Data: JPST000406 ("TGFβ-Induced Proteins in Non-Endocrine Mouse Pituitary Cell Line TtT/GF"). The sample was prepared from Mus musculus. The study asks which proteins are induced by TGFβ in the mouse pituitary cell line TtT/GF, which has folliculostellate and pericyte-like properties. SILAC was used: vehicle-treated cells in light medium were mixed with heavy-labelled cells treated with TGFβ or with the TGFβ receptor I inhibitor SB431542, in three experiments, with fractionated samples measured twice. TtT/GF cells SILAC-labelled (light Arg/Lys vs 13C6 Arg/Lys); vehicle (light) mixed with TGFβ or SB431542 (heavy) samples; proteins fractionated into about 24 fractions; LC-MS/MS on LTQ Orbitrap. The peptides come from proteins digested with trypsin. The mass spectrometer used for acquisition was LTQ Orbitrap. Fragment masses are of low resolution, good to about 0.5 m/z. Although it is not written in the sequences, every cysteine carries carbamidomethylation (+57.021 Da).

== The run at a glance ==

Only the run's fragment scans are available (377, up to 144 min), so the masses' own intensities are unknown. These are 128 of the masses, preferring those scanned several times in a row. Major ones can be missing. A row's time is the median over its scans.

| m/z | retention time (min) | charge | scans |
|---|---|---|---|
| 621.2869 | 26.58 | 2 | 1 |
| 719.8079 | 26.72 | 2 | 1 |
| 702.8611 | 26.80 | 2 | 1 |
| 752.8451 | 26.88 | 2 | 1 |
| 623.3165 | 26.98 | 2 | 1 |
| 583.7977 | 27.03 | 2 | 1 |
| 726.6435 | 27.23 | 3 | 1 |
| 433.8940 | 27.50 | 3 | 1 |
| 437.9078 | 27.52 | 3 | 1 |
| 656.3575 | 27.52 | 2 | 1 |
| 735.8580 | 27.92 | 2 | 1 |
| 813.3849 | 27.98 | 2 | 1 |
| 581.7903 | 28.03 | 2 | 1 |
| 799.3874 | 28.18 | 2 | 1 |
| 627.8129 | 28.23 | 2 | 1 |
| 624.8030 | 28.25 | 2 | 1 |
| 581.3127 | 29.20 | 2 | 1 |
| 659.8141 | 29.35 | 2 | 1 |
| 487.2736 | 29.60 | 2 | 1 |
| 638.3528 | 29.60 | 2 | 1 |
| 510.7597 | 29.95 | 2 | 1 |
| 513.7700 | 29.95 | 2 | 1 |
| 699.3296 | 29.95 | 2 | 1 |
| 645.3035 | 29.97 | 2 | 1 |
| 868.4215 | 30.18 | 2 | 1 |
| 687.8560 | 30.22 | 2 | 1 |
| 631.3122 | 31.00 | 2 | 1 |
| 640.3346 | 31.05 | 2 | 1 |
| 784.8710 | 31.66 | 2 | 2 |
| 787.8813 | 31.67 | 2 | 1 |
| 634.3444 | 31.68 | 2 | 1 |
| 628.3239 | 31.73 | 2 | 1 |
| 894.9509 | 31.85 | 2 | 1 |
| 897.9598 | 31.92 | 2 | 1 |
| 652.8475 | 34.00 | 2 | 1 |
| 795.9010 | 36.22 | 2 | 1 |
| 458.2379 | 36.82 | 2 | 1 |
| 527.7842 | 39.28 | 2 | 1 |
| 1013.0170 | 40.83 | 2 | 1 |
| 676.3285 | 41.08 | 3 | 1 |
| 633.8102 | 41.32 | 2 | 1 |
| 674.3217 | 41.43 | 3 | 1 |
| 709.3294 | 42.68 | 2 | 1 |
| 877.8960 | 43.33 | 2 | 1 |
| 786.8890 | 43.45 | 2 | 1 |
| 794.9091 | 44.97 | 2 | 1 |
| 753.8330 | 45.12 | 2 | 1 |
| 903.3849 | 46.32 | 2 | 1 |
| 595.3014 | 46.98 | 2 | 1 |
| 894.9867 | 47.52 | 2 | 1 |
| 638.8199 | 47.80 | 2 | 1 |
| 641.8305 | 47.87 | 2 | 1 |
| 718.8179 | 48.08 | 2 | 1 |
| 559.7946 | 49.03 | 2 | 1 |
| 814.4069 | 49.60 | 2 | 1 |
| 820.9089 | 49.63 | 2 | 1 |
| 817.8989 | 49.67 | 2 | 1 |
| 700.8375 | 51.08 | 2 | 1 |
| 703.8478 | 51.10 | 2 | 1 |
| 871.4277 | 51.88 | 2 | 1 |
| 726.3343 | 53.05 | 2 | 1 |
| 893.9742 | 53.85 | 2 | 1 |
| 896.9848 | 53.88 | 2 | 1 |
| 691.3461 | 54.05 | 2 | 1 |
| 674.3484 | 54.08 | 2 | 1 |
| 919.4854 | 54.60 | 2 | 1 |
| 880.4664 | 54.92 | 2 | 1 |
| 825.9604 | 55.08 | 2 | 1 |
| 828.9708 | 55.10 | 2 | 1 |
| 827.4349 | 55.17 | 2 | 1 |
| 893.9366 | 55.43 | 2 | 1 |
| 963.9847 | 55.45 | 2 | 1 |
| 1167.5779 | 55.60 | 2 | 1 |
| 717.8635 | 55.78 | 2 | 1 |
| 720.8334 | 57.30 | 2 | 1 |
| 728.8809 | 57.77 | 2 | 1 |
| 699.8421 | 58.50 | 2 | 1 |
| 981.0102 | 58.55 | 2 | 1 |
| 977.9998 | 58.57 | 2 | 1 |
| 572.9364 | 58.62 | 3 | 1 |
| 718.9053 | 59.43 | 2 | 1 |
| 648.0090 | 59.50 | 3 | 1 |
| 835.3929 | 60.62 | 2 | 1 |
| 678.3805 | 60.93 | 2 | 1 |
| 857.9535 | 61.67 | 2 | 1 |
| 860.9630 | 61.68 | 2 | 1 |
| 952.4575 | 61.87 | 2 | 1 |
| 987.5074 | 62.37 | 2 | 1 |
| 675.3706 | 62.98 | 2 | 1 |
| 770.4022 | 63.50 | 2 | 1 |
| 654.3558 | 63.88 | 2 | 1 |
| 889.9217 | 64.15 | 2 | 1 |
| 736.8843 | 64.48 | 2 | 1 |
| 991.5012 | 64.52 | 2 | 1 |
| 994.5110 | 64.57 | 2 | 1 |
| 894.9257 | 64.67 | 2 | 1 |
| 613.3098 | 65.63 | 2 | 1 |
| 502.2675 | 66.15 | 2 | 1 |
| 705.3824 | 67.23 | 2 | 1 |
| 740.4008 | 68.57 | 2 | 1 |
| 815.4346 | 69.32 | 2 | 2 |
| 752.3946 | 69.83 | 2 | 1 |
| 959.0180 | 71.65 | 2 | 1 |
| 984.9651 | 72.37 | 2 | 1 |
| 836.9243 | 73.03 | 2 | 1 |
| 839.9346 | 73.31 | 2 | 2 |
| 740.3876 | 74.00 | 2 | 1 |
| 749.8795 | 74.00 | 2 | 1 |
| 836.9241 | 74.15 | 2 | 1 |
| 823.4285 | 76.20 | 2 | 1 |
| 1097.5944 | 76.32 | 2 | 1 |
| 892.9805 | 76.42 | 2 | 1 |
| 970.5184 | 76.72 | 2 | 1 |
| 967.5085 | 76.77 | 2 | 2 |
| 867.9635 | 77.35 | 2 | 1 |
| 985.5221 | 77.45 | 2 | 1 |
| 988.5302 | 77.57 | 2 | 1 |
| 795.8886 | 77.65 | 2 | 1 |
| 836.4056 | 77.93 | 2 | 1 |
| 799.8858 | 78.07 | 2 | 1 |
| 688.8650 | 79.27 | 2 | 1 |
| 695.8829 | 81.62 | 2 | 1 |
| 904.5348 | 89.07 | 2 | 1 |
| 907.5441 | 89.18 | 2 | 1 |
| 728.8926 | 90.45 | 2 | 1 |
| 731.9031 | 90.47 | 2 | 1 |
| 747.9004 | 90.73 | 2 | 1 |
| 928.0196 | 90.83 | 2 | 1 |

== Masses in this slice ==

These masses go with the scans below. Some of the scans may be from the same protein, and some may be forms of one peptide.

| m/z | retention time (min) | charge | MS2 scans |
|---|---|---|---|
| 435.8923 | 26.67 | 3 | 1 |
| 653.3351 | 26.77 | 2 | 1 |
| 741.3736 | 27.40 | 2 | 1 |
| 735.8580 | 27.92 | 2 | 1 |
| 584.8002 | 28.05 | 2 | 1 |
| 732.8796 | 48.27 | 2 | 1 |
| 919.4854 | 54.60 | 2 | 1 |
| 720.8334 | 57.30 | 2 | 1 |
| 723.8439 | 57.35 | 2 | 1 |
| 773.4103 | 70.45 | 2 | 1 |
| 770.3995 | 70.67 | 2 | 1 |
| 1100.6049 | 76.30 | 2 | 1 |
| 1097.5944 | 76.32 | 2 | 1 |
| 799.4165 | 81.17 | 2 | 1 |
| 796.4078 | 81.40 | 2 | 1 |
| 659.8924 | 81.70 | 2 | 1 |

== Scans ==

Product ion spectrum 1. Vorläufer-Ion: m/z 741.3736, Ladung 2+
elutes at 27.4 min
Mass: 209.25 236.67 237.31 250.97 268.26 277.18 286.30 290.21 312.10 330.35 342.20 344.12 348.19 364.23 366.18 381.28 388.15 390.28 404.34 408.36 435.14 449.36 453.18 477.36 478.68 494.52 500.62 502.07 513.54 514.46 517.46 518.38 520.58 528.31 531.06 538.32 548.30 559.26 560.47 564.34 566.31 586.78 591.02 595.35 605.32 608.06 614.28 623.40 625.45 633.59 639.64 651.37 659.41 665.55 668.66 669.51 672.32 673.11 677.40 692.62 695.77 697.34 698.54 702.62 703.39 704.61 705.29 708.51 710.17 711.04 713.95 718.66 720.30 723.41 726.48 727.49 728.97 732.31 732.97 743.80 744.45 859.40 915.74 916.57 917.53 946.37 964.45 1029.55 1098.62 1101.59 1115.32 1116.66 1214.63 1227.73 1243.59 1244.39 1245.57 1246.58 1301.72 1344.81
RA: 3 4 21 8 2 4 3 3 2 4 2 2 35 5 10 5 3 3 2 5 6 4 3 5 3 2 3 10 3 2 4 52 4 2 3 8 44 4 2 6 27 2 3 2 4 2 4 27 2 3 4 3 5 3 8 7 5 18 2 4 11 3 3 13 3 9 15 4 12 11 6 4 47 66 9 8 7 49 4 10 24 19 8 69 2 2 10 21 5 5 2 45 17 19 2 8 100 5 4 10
Ion assignments: 209.25: a2, 237.31: b2, 268.26: y2, 348.19: b3-H2O, 366.18: b3, 381.28: y3, 453.18: b4, 518.38: y4, 538.32: a5, 548.30: b5-H2O, 566.31: b5, 595.35: a6, 605.32: b6-H2O, 623.40: b6, 673.11: y12²⁺, 720.30: b7-H2O, 726.48: y6-H2O, 732.31: precursor-H2O²⁺, 744.45: y6, 859.40: y7, 916.57: y8, 917.53: y8 M+1, 964.45: b9, 1029.55: y9, 1098.62: y10-H2O, 1101.59: b10, 1116.66: y10, 1214.63: b11, 1227.73: y11-H2O, 1245.57: y11, 1246.58: y11 M+1, 1301.72: b12, 1344.81: y12
Sequence: HVESIGDPEHISR(+6)
Confidence: near certain

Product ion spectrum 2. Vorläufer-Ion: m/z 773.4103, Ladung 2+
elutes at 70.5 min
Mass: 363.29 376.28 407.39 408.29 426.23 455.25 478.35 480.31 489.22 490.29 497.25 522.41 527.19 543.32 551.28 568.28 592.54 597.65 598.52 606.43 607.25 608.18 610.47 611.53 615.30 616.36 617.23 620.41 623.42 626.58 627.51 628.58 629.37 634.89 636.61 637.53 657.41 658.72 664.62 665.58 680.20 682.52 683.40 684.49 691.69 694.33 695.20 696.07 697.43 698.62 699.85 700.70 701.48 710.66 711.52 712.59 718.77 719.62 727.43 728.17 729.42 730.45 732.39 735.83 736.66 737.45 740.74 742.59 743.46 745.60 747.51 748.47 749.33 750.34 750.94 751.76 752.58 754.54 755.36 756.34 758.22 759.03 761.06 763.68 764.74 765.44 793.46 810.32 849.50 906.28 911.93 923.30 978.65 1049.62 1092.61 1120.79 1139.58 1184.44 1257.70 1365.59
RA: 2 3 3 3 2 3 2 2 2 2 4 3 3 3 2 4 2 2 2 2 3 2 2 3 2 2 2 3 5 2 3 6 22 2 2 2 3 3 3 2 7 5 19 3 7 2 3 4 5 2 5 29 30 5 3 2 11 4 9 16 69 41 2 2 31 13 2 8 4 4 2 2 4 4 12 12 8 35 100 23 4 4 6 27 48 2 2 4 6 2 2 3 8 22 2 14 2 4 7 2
Ion assignments: 407.39: y3, 426.23: b3, 497.25: b4, 522.41: y4, 568.28: b5, 623.42: y5, 629.37: y11²⁺, 680.20: b6-NH3, 683.40: b12²⁺, 697.43: b6, 698.62: b6 M+1, 736.66: y6, 764.74: precursor-H2O²⁺, 793.46: b7-NH3, 810.32: b7, 849.50: y7, 978.65: y8, 1049.62: y9, 1120.79: y10, 1139.58: b10, 1257.70: y11
Sequence: CQHAAEIITDLLR(+6)
Confidence: near certain

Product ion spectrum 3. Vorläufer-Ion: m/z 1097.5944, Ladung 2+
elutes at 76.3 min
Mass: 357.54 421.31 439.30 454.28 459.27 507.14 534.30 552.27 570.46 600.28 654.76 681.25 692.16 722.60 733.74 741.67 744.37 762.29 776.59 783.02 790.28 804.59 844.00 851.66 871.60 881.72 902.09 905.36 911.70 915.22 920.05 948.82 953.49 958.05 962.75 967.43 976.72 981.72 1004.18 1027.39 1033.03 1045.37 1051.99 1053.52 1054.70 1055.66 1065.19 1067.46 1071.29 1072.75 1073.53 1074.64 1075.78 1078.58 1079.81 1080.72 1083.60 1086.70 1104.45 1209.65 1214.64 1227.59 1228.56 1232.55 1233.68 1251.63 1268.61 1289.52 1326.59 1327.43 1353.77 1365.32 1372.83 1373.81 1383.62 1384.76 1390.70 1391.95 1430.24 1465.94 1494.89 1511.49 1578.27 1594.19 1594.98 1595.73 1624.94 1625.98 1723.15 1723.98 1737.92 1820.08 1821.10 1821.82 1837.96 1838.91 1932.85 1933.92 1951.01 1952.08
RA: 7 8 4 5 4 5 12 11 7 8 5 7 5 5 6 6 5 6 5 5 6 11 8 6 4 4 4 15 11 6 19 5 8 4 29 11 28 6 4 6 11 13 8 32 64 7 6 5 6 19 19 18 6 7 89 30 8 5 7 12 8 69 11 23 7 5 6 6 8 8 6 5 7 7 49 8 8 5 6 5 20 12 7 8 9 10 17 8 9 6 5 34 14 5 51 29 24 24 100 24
Ion assignments: 439.30: b4-H2O, 454.28: y4-H2O, 552.27: b5-H2O, 570.46: b5, 600.28: y5, 804.59: y7, 851.66: b8-NH3, 905.36: y8, 920.05: y17²⁺, 962.75: y9, 967.43: b9, 976.72: y18²⁺, 1033.03: y19²⁺, 1086.70: b10-H2O, 1104.45: b10, 1209.65: y11-H2O, 1214.64: b11-H2O, 1227.59: y11, 1228.56: y11 M+1, 1232.55: b11, 1233.68: b11 M+1, 1289.52: b12, 1326.59: y12, 1327.43: y12 M+1, 1372.83: b13-H2O, 1383.62: y13, 1384.76: y13 M+1, 1390.70: b13, 1511.49: y14, 1594.98: b15, 1624.94: y15, 1625.98: y15 M+1, 1723.15: b16, 1723.98: b16 M+1, 1737.92: y16, 1820.08: b17-H2O, 1821.10: b17-H2O M+1, 1837.96: b17, 1932.85: b18-H2O, 1933.92: b18-H2O M+1, 1951.01: b18
Sequence: EILTLLQGVHQGTGFQDIPK
Confidence: near certain

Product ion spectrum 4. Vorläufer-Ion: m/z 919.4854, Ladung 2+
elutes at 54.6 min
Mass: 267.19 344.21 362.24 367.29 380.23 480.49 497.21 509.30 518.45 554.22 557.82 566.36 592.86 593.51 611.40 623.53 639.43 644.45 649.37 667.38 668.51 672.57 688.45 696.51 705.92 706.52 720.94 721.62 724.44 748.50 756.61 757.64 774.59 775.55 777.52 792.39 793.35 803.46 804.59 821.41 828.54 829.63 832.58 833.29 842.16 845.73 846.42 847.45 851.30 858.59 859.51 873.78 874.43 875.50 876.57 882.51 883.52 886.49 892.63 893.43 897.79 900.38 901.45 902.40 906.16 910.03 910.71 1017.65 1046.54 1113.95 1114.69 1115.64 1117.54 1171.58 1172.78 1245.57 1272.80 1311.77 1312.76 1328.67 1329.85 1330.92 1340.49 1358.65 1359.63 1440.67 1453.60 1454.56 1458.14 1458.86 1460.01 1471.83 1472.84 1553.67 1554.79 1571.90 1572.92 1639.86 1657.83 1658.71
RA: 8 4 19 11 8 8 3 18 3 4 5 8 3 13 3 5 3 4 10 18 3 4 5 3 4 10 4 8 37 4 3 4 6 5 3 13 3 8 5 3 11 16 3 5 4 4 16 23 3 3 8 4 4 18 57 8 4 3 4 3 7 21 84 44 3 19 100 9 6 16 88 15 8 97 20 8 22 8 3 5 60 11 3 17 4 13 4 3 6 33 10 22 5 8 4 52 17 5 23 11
Ion assignments: 267.19: b2, 362.24: b3-H2O, 367.29: y2, 380.23: b3, 480.49: y3, 509.30: b4, 566.36: b5, 593.51: y4, 639.43: a6, 649.37: b6-H2O, 667.38: b6, 668.51: b6 M+1, 696.51: a7, 706.52: b7-H2O, 721.62: y5, 724.44: b7, 774.59: y6-H2O, 803.46: b8-H2O, 821.41: b8, 829.63: b15²⁺, 910.71: precursor-H2O²⁺, 1017.65: y8, 1046.54: b10, 1114.69: y9, 1115.64: y9 M+1, 1117.54: b11, 1171.58: y10, 1172.78: y10 M+1, 1245.57: b12, 1272.80: y11, 1311.77: y12-H2O, 1329.85: y12, 1330.92: y12 M+1, 1358.65: b13, 1359.63: b13 M+1, 1458.86: y13, 1460.01: y13 M+1, 1471.83: b14, 1472.84: b14 M+1, 1571.90: y14, 1572.92: y14 M+1, 1639.86: b15-H2O, 1657.83: b15, 1658.71: b15 M+1
Sequence: HEIEGTGPPQAQLLWR(+6)
Confidence: near certain

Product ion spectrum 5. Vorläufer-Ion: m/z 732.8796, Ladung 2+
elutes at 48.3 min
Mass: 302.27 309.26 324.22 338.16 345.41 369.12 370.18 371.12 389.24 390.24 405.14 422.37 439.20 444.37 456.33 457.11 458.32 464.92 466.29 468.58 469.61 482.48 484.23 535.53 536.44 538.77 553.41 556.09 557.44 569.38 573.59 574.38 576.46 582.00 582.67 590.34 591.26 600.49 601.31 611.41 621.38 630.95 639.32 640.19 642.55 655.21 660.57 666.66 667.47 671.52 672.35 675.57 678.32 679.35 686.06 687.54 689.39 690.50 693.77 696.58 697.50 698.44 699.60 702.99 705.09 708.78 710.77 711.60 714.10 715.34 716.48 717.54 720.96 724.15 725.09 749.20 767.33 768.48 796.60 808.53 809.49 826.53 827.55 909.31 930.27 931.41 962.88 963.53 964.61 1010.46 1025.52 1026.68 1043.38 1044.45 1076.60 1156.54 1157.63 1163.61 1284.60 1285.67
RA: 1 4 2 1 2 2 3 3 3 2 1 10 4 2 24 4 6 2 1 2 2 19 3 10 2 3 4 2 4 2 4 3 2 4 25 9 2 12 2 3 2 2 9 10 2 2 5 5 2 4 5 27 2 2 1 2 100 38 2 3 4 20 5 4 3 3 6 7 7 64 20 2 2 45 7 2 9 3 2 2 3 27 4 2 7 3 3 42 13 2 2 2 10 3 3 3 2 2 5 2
Ion assignments: 309.26: y2, 389.24: b4, 422.37: y3, 482.48: y7²⁺, 484.23: b5-H2O, 535.53: y4, 536.44: y4 M+1, 582.67: y9²⁺, 639.32: b6, 640.19: y10²⁺, 675.57: y11²⁺, 698.44: y5, 699.60: y5 M+1, 724.15: precursor-H2O²⁺, 767.33: b7, 768.48: b7 M+1, 808.53: y6-H2O, 809.49: y6-NH3, 826.53: y6, 827.55: y6 M+1, 963.53: y7, 964.61: y7 M+1, 1025.52: b9-H2O, 1026.68: b9-H2O M+1, 1043.38: b9, 1044.45: b9 M+1, 1076.60: y8, 1156.54: b10, 1157.63: b10 M+1, 1284.60: b11, 1285.67: b11 M+1
Sequence: DADSIHQYLLQR(+6)
Confidence: near certain

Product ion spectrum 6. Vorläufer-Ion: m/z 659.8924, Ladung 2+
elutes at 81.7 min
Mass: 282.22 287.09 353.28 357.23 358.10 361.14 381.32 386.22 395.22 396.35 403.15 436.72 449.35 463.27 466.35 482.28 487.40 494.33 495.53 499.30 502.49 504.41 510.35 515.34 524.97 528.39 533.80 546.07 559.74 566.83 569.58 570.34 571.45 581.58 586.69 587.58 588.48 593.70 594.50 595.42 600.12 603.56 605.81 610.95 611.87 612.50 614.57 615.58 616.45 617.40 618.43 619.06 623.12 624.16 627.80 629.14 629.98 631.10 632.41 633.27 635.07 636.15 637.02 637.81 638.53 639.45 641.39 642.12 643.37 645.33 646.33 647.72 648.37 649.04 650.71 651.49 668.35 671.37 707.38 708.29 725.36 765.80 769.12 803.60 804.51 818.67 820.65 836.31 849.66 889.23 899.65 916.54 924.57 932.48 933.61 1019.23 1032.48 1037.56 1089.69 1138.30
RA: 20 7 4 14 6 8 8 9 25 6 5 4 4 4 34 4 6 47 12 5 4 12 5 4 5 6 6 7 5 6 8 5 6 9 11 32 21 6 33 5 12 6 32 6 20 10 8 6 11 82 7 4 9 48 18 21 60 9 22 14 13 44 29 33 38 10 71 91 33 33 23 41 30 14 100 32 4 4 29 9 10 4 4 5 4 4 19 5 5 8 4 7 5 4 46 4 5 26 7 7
Ion assignments: 282.22: y2, 287.09: b3, 386.22: b4, 395.22: y3, 396.35: y3 M+1, 449.35: y4-NH3, 466.35: y4, 482.28: b5-NH3, 499.30: b5, 594.50: y5, 650.71: precursor-H2O²⁺, 707.38: y6, 708.29: y6 M+1, 725.36: b7, 820.65: y7, 916.54: y8-NH3, 924.57: b9, 933.61: y8, 1037.56: b10, 1089.69: y10
Sequence: NDGVLLLQALTR(+6)
Confidence: near certain

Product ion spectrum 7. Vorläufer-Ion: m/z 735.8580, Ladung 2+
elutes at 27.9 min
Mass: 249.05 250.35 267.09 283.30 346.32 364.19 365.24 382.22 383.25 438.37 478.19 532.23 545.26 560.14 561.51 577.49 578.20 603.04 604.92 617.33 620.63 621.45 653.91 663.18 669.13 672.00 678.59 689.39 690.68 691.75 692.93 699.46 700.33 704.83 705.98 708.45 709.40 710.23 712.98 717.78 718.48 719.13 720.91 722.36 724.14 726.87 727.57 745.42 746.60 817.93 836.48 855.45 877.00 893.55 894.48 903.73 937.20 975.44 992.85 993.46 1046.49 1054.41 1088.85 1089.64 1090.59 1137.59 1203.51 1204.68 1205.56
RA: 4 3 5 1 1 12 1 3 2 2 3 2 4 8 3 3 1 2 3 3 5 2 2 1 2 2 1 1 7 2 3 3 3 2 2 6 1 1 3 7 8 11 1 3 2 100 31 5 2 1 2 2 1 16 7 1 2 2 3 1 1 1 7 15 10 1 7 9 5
Ion assignments: 250.35: y2, 267.09: b2, 364.19: b3-H2O, 365.24: b3-H2O M+1, 382.22: b3, 478.19: y4, 577.49: y5, 617.33: b6-H2O, 708.45: y6, 709.40: y6 M+1, 726.87: precursor-H2O²⁺, 745.42: b7-H2O, 746.60: b7-H2O M+1, 836.48: y7, 893.55: y8, 894.48: b8, 1089.64: y10, 1090.59: y10 M+1, 1203.51: b11-H2O, 1204.68: y11, 1205.56: y11 M+1
Sequence: EHDPVGQMVNNPK(+6)
Confidence: near certain

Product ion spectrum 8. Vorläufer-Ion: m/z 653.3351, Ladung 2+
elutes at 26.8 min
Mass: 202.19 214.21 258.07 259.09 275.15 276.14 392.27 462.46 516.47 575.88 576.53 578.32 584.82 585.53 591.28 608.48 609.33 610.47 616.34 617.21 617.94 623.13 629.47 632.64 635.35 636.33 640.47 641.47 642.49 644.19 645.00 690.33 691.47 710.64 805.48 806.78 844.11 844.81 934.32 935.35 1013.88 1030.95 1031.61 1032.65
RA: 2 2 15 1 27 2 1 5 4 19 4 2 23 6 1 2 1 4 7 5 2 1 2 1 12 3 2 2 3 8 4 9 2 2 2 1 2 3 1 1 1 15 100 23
Ion assignments: 275.15: b2, 462.46: y4, 516.47: y9²⁺, 575.88: y10-H2O²⁺, 584.82: y10²⁺, 616.34: b5, 644.19: precursor-H2O²⁺, 690.33: y6, 691.47: y6 M+1, 805.48: y7, 1031.61: y9, 1032.65: y9 M+1
Sequence: HHPEDVEPALR(+6)
Confidence: near certain

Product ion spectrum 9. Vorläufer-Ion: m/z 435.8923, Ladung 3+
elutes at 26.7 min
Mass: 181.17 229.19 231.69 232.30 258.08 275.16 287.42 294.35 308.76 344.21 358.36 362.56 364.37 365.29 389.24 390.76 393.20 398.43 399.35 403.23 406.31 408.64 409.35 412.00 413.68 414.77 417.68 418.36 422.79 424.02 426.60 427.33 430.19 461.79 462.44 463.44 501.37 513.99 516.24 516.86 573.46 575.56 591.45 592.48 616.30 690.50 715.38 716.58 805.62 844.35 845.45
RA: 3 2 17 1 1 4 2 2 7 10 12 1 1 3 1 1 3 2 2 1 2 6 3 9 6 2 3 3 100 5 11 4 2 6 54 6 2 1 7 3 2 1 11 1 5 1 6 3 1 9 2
The same neutral mass as scan 8, at another charge and at about the same time. The peaks in common include scan 8's b2, b5, y4, y6 and y9²⁺.
Ion assignments: 181.17: y1, 231.69: y4²⁺, 275.16: b2, 308.76: b5²⁺, 344.21: a3, 358.36: b6²⁺, 365.29: y3, 413.68: b7-H2O²⁺, 422.79: b7²⁺, 462.44: y4, 463.44: y4 M+1, 516.24: y9²⁺, 591.45: y5, 592.48: y5 M+1, 616.30: b5, 690.50: y6, 715.38: b6, 844.35: b7, 845.45: b7 M+1
Sequence: HHPEDVEPALR(+6)
Confidence: near certain

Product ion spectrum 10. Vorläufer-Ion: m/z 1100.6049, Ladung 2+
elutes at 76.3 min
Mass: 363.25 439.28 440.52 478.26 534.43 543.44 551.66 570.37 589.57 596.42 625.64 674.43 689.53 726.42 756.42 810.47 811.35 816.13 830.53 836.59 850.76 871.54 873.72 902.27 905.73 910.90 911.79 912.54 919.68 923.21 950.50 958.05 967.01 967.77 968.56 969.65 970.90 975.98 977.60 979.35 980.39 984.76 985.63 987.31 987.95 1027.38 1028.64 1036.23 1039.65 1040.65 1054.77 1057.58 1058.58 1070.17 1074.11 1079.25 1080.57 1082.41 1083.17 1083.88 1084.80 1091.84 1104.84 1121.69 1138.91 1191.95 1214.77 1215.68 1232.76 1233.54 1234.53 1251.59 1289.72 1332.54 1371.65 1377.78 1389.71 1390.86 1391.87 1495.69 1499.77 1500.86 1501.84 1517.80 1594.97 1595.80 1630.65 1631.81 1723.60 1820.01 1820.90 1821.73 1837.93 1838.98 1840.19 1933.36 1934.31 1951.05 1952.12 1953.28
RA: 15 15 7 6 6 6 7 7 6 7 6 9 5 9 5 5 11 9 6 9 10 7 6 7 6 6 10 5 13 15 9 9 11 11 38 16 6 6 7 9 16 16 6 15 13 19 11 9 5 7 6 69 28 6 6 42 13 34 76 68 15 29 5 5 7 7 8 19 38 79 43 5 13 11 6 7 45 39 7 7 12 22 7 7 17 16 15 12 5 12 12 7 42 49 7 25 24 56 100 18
Compared with scan 3, this peptide measures about 6.02 Da heavier. Recurring here: scan 3's b5, b11, b12, b15, b17 and b18. Shifted by that mass: scan 3's y7 to 810.47, y9 to 968.56, y11 to 1233.54, y13 to 1389.71, y14 to 1517.80.
Ion assignments: 363.25: y3, 439.28: b4-H2O, 478.26: y4, 570.37: b5, 810.47: y7, 816.13: y15²⁺, 919.68: b17²⁺, 923.21: y17²⁺, 950.50: y9-H2O or b9-NH3, 968.56: y9, 969.65: y9 M+1, 1036.23: y19²⁺, 1091.84: precursor-H2O²⁺, 1214.77: b11-H2O, 1215.68: b11-NH3 or y11-H2O, 1232.76: b11, 1233.54: y11, 1234.53: y11 M+1, 1289.72: b12, 1371.65: y13-H2O, 1389.71: y13, 1499.77: y14-H2O, 1500.86: y14-NH3, 1501.84: y14-NH3 M+1, 1517.80: y14, 1594.97: b15, 1595.80: b15 M+1, 1820.01: b17-H2O, 1837.93: b17, 1838.98: b17 M+1, 1951.05: b18
Sequence: EILTLLQGVHQGTGFQDIPK(+6)
Confidence: near certain

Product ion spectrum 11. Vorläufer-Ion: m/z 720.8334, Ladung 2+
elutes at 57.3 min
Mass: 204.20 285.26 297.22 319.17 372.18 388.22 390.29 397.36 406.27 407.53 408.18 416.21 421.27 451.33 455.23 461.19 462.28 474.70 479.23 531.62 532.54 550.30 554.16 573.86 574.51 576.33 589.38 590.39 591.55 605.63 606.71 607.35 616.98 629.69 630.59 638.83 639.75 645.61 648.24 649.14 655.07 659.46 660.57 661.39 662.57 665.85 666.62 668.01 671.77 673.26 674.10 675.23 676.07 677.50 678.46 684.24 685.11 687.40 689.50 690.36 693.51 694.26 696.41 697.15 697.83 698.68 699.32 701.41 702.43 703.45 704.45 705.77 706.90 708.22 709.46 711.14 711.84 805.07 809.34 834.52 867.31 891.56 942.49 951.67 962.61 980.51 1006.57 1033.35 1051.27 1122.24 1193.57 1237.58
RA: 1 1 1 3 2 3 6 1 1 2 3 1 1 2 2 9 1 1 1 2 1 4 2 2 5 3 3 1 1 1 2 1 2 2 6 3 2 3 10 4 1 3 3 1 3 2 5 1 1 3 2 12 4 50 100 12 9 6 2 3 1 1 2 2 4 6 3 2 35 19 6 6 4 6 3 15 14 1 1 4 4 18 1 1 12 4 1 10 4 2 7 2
Ion assignments: 319.17: y3, 390.29: y4, 408.18: b3, 461.19: y5 or b4-H2O, 550.30: b5, 574.51: y6, 687.40: y7, 711.84: precursor-H2O²⁺, 834.52: y8, 867.31: b8, 891.56: y9, 962.61: y10, 980.51: b9, 1033.35: b10-H2O or y11, 1051.27: b10, 1193.57: y12
Sequence: CSCAAGFLLAADGK
Confidence: near certain

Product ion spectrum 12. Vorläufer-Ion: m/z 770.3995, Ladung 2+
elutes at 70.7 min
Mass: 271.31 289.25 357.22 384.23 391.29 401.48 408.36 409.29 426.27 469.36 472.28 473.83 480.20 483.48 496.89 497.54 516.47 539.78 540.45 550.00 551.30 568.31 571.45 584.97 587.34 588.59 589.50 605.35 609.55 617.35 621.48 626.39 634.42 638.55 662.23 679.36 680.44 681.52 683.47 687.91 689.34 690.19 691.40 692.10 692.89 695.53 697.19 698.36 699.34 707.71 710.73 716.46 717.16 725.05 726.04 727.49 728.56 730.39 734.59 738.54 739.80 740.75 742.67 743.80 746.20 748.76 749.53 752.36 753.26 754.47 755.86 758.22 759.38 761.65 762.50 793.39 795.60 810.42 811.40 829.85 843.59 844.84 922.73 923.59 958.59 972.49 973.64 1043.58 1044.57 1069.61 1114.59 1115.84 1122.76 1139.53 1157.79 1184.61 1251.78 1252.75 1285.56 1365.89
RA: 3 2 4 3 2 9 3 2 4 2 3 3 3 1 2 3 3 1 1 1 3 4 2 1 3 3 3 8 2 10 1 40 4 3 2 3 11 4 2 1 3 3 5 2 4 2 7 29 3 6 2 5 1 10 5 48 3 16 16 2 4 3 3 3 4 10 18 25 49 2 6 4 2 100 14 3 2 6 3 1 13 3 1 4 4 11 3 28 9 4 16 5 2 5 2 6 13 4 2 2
Compared with scan 2, this peptide measures about 6.02 Da lighter. The peaks in common include scan 2's b3, b5, b6, b7 and b10. Moved by the same mass: that scan's y3 to 401.48, y4 to 516.47, y5 to 617.35, y6 to 730.39, y7 to 843.59.
Ion assignments: 384.23: y3-NH3, 401.48: y3, 426.27: b3, 480.20: b4-NH3, 516.47: y4, 551.30: b5-NH3, 568.31: b5, 617.35: y5, 626.39: y11²⁺, 679.36: b6-H2O, 697.19: b6, 730.39: y6, 761.65: precursor-H2O²⁺, 793.39: b7-NH3, 810.42: b7, 811.40: b7 M+1, 843.59: y7, 923.59: b8, 972.49: y8, 973.64: y8 M+1, 1043.58: y9, 1044.57: y9 M+1, 1114.59: y10, 1139.53: b10, 1251.78: y11
Sequence: CQHAAEIITDLLR
Confidence: near certain

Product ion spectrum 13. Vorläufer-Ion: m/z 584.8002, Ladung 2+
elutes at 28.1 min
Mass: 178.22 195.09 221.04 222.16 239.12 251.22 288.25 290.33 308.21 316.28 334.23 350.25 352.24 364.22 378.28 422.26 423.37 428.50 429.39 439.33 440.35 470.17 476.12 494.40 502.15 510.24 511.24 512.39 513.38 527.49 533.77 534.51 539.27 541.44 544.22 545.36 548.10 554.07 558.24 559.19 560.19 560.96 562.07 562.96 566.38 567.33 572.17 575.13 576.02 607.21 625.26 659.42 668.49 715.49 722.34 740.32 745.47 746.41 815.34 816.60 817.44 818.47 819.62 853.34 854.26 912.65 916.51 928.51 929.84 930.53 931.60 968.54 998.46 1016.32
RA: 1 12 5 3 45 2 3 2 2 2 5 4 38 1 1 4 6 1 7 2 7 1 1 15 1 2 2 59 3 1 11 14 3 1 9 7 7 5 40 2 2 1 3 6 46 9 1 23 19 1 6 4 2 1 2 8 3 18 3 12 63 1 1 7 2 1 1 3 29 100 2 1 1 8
Ion assignments: 221.04: b2-H2O, 239.12: b2, 316.28: y2, 334.23: b3-H2O, 352.24: b3, 423.37: b4, 429.39: y3, 510.24: b5, 534.51: y9²⁺, 544.22: y4, 625.26: b6, 659.42: y5, 740.32: b7, 746.41: y6, 817.44: y7, 818.47: y7 M+1, 853.34: b8, 854.26: b8 M+1, 930.53: y8, 931.60: y8 M+1
Sequence: THLASDDLYK(+6)
Confidence: near certain

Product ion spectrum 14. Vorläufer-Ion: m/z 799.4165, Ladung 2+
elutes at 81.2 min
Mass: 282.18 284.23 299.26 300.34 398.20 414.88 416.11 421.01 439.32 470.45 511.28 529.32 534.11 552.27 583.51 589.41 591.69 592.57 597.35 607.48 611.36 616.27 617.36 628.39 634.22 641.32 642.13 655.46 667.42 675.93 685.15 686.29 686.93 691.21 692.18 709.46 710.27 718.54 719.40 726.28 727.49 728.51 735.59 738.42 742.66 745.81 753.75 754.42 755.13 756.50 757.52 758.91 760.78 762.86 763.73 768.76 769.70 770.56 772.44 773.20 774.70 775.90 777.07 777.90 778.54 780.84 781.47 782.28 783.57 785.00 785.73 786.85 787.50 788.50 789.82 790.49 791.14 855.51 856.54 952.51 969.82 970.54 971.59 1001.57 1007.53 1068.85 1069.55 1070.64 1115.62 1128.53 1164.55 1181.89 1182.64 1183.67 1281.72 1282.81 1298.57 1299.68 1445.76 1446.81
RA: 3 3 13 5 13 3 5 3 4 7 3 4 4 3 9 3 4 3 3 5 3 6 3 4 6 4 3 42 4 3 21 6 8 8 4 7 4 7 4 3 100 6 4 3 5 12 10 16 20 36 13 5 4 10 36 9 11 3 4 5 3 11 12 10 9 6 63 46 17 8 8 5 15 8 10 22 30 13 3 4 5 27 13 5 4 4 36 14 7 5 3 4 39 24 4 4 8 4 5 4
Ion assignments: 282.18: y2-H2O, 398.20: b4-H2O, 416.11: b4, 511.28: b5-H2O, 529.32: b5, 589.41: y5-H2O, 607.48: y5, 611.36: b6-NH3, 628.39: b6, 685.15: y12²⁺, 726.28: b7-NH3, 754.42: y6, 790.49: precursor-H2O²⁺, 855.51: y7, 856.54: y7 M+1, 952.51: y8-H2O, 970.54: y8, 971.59: y8 M+1, 1069.55: y9, 1070.64: y9 M+1, 1128.53: b10, 1164.55: y10-H2O, 1182.64: y10, 1183.67: y10 M+1, 1281.72: y11, 1282.81: y11 M+1, 1298.57: b12, 1299.68: b12 M+1, 1445.76: b13, 1446.81: b13 M+1
Sequence: NDSVIVDTFHGLFK(+6)
Confidence: near certain

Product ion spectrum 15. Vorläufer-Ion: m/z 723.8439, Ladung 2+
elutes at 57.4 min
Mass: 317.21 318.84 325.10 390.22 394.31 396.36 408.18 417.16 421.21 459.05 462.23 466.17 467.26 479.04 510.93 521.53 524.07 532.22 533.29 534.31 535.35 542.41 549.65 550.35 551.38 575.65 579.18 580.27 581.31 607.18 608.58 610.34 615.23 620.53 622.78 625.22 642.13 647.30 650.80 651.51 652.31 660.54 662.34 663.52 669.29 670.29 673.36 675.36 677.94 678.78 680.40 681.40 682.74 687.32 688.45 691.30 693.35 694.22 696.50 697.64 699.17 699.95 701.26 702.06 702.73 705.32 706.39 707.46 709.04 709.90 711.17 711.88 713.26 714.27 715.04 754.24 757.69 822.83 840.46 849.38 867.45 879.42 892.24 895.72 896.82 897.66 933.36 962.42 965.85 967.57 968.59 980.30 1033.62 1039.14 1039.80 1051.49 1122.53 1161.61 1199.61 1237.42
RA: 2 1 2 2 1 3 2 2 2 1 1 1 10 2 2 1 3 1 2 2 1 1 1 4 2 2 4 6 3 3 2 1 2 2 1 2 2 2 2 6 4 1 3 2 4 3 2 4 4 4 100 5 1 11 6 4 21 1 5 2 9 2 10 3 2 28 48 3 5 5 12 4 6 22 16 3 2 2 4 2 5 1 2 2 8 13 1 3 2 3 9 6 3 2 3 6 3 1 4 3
Relative to scan 11, the neutral mass is about 6.02 Da heavier. Recurring here: scan 11's b3, b5, b8, b9 and b10. Moved by the same mass: that scan's y3 to 325.10, y4 to 396.36, y6 to 580.27, y7 to 693.35, y8 to 840.46.
Ion assignments: 325.10: y3, 396.36: y4, 408.18: b3, 467.26: y5, 479.04: b4, 550.35: b5, 551.38: b5 M+1, 579.18: a6, 580.27: y6, 581.31: y6 M+1, 607.18: b6, 675.36: y7-H2O, 693.35: y7, 694.22: y7 M+1, 754.24: b7, 840.46: y8, 849.38: b8-H2O, 867.45: b8, 897.66: y9, 962.42: b9-H2O, 968.59: y10, 980.30: b9, 1051.49: b10, 1122.53: b11, 1199.61: y12, 1237.42: b12
Sequence: CSCAAGFLLAADGK(+6)
Confidence: near certain

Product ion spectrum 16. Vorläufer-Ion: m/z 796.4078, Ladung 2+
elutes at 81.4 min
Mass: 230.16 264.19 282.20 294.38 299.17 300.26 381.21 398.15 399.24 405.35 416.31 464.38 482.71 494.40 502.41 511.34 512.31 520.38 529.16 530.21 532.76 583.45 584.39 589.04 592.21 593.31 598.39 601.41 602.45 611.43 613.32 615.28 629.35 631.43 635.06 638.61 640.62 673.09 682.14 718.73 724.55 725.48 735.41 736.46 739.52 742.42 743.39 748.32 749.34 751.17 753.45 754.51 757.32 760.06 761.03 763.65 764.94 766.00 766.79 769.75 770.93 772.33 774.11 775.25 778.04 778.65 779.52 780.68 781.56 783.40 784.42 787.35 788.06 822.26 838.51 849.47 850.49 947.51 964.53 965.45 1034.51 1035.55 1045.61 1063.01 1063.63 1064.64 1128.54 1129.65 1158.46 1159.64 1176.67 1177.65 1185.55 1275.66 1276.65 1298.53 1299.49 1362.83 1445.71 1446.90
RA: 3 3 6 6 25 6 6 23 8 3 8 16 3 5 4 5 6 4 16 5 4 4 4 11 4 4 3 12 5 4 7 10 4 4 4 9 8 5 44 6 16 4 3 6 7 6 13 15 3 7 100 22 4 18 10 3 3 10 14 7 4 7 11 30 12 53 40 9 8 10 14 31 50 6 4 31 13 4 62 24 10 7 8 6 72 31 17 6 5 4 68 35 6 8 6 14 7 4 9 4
Relative to scan 14, the neutral mass is about 6.02 Da lighter. Shared peaks include that scan's b4, b5, b10, b12 and b13. Shifted by that mass: scan 14's y5 to 601.41, y6 to 748.32, y7 to 849.47, y8 to 964.53, y9 to 1063.63.
Ion assignments: 230.16: b2, 294.38: y2, 299.17: b3-H2O, 398.15: b4-H2O, 416.31: b4, 464.38: y4, 511.34: b5-H2O, 512.31: b5-NH3, 529.16: b5, 530.21: b5 M+1, 589.04: y10²⁺, 601.41: y5, 602.45: y5 M+1, 611.43: b6-NH3, 638.61: y11²⁺, 682.14: y12²⁺, 739.52: y13²⁺, 743.39: b7, 748.32: y6, 749.34: y6 M+1, 787.35: precursor-H2O²⁺, 849.47: y7, 850.49: y7 M+1, 947.51: y8-NH3, 964.53: y8, 965.45: y8 M+1, 1045.61: y9-H2O, 1063.63: y9, 1064.64: y9 M+1, 1128.54: b10, 1129.65: b10 M+1, 1176.67: y10, 1177.65: y10 M+1, 1185.55: b11, 1275.66: y11, 1276.65: y11 M+1, 1298.53: b12, 1299.49: b12 M+1, 1362.83: y12, 1445.71: b13, 1446.90: b13 M+1
Sequence: NDSVIVDTFHGLFK
Confidence: near certain

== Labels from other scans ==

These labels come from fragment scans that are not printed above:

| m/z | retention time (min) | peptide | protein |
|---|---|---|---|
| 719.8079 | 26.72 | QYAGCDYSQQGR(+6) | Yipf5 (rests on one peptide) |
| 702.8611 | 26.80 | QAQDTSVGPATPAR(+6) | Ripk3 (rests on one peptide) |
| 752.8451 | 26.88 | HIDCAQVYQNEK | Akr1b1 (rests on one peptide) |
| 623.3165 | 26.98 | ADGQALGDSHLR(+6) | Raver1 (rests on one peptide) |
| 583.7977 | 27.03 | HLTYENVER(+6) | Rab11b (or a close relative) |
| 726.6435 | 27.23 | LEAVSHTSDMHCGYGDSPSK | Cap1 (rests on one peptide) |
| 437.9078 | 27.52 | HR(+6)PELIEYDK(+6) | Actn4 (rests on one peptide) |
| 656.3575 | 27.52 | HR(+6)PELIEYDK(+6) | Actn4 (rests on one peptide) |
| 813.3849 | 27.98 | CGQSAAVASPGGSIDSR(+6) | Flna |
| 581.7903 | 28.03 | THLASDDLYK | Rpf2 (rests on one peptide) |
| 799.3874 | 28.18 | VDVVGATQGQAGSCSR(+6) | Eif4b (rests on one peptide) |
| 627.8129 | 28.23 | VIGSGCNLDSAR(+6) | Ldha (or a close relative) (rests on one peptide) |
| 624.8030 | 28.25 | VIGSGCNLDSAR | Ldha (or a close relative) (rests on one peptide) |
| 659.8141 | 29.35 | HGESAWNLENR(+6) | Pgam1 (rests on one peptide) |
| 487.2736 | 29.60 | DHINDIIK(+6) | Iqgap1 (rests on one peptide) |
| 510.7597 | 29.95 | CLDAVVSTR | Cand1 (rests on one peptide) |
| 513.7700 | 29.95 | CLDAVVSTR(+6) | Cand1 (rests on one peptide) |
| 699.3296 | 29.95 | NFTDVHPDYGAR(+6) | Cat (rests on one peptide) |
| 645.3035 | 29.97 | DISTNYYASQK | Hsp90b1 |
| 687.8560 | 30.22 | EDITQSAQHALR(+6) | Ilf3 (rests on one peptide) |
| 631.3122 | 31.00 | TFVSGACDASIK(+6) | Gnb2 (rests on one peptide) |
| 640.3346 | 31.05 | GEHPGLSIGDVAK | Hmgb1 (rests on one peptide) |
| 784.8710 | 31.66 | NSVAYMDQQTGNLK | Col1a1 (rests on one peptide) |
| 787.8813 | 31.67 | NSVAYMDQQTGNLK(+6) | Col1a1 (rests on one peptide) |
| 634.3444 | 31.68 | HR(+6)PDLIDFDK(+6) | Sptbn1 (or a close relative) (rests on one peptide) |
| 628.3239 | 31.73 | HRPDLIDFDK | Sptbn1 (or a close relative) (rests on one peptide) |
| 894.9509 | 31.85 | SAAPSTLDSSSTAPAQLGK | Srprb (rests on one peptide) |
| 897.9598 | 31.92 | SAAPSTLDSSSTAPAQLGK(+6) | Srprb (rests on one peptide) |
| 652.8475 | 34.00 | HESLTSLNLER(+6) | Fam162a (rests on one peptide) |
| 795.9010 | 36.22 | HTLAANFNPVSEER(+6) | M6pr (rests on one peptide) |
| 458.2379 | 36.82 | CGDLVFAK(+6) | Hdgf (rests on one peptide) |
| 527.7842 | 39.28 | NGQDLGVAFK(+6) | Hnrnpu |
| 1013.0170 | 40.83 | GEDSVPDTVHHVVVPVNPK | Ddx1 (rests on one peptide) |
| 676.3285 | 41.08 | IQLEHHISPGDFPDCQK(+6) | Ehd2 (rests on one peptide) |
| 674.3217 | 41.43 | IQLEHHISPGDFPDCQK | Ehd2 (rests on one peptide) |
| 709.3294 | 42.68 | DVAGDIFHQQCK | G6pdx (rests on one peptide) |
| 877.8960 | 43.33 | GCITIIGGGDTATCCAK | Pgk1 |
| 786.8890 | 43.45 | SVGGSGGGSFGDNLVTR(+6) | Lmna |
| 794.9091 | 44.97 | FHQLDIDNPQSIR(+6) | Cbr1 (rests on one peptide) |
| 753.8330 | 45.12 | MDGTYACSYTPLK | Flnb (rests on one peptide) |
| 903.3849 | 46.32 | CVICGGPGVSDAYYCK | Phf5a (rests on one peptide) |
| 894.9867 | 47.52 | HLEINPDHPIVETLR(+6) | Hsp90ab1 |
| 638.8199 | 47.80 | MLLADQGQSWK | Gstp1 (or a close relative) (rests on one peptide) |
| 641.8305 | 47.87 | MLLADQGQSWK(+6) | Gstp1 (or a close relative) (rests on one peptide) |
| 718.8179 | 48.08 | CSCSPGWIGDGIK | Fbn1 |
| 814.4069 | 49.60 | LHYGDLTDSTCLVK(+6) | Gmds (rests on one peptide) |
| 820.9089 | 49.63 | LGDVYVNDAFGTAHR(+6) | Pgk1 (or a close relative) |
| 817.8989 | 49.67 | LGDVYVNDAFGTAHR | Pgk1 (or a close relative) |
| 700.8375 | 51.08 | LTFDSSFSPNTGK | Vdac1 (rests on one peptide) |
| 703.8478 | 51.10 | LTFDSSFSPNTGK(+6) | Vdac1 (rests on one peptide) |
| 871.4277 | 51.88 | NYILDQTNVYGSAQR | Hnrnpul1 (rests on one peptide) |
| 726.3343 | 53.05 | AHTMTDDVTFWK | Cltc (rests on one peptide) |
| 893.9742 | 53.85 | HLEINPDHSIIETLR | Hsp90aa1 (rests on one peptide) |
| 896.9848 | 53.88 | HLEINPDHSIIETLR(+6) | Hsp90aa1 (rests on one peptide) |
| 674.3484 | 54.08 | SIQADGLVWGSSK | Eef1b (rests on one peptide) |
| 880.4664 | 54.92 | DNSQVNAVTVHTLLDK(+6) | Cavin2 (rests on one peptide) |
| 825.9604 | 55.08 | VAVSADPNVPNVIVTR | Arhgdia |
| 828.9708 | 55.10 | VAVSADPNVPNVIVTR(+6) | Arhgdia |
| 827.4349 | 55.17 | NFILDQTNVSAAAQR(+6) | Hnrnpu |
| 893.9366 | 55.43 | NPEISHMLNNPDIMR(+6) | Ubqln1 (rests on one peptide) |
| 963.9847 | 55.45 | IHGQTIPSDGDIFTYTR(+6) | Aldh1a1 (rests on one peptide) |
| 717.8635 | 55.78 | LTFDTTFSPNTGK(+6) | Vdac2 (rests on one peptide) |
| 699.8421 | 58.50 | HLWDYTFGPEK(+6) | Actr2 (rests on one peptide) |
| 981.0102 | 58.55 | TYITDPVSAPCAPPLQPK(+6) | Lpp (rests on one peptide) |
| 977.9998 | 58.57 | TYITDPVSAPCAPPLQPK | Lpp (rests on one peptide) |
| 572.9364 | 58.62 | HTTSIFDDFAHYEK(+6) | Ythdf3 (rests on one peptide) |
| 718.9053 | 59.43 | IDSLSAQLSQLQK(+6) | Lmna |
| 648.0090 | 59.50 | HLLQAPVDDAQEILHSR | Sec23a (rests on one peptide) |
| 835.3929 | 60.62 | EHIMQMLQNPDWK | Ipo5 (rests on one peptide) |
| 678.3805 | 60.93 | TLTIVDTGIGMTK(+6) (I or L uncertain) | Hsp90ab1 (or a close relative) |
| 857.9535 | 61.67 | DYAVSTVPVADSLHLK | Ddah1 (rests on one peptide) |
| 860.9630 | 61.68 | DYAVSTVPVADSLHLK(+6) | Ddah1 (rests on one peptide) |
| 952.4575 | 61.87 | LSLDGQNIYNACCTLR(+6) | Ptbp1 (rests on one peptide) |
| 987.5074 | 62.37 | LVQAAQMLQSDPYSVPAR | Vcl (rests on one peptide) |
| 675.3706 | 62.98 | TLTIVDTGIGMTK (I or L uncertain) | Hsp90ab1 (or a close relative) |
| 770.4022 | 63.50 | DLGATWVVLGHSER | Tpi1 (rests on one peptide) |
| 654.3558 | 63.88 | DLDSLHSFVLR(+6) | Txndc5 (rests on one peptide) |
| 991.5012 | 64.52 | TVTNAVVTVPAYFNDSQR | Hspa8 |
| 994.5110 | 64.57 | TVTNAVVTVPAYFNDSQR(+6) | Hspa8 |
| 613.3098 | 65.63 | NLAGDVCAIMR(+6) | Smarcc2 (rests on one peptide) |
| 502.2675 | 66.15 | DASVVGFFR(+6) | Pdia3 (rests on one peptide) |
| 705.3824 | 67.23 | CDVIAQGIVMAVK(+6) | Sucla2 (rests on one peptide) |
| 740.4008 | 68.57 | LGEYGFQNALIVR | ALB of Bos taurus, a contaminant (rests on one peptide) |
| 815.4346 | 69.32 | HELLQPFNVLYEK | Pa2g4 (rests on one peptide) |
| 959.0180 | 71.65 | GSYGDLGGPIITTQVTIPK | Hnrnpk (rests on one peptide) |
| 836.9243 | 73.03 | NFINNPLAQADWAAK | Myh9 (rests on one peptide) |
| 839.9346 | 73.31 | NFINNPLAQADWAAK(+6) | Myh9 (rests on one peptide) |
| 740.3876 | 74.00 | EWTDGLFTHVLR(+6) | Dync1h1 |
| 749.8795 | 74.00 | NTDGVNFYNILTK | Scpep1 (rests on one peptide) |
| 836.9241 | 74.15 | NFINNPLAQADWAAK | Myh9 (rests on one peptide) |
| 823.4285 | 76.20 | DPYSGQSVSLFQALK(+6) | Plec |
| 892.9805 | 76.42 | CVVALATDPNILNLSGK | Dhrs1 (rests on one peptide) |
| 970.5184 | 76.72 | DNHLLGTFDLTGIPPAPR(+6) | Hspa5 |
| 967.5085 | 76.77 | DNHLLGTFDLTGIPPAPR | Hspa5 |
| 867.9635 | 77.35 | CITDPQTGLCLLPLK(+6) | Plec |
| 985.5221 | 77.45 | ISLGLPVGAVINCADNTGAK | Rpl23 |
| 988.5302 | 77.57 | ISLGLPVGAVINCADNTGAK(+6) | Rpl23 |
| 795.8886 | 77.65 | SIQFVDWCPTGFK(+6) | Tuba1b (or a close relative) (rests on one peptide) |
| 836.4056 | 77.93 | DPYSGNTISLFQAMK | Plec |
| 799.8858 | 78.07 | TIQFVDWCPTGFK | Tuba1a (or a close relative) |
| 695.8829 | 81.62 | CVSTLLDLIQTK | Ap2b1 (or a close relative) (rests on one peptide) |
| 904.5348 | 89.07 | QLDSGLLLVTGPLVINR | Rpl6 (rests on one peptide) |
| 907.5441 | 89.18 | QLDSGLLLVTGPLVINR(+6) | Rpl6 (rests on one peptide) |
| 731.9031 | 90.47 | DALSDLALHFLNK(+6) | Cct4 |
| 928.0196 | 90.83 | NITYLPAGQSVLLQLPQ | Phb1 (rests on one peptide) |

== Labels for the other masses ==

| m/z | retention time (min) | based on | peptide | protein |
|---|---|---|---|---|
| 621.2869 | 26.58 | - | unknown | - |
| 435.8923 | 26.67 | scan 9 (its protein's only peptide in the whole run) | HHPEDVEPALR(+6) | Akr1a1 (rests on one peptide) |
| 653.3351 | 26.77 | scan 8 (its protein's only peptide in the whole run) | HHPEDVEPALR(+6) | Akr1a1 (rests on one peptide) |
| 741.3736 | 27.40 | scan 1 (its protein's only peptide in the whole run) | HVESIGDPEHISR(+6) | Lrpap1 (rests on one peptide) |
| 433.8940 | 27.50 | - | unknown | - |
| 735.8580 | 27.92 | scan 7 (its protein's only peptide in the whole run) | EHDPVGQMVNNPK(+6) | Cse1l (rests on one peptide) |
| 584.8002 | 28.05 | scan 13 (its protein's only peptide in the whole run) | THLASDDLYK(+6) | Rpf2 (rests on one peptide) |
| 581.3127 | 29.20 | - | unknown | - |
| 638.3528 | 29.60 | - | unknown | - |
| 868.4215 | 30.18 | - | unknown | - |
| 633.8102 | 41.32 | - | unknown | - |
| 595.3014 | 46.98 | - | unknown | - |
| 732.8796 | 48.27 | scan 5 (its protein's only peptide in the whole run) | DADSIHQYLLQR(+6) | Npepps (rests on one peptide) |
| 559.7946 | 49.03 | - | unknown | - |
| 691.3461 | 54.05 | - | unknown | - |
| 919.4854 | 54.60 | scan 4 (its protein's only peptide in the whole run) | HEIEGTGPPQAQLLWR(+6) | Niban2 (rests on one peptide) |
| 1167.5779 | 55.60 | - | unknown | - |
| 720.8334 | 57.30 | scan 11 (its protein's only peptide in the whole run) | CSCAAGFLLAADGK | Fbln2 (rests on one peptide) |
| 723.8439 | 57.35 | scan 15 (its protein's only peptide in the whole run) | CSCAAGFLLAADGK(+6) | Fbln2 (rests on one peptide) |
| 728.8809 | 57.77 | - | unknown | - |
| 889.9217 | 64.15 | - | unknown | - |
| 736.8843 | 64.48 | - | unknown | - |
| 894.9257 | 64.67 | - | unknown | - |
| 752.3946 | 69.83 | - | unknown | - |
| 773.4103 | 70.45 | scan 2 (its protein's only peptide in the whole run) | CQHAAEIITDLLR(+6) | Fubp1 (rests on one peptide) |
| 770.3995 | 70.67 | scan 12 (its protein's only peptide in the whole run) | CQHAAEIITDLLR | Fubp1 (rests on one peptide) |
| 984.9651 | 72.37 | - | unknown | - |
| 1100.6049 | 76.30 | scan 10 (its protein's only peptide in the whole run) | EILTLLQGVHQGTGFQDIPK(+6) | Tsn (rests on one peptide) |
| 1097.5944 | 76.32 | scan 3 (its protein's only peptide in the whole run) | EILTLLQGVHQGTGFQDIPK | Tsn (rests on one peptide) |
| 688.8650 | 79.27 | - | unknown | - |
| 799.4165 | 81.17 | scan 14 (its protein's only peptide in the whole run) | NDSVIVDTFHGLFK(+6) | Usp11 (or a close relative) (rests on one peptide) |
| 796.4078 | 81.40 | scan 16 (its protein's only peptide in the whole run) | NDSVIVDTFHGLFK | Usp11 (or a close relative) (rests on one peptide) |
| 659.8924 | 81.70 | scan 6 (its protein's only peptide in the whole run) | NDGVLLLQALTR(+6) | Uso1 (rests on one peptide) |
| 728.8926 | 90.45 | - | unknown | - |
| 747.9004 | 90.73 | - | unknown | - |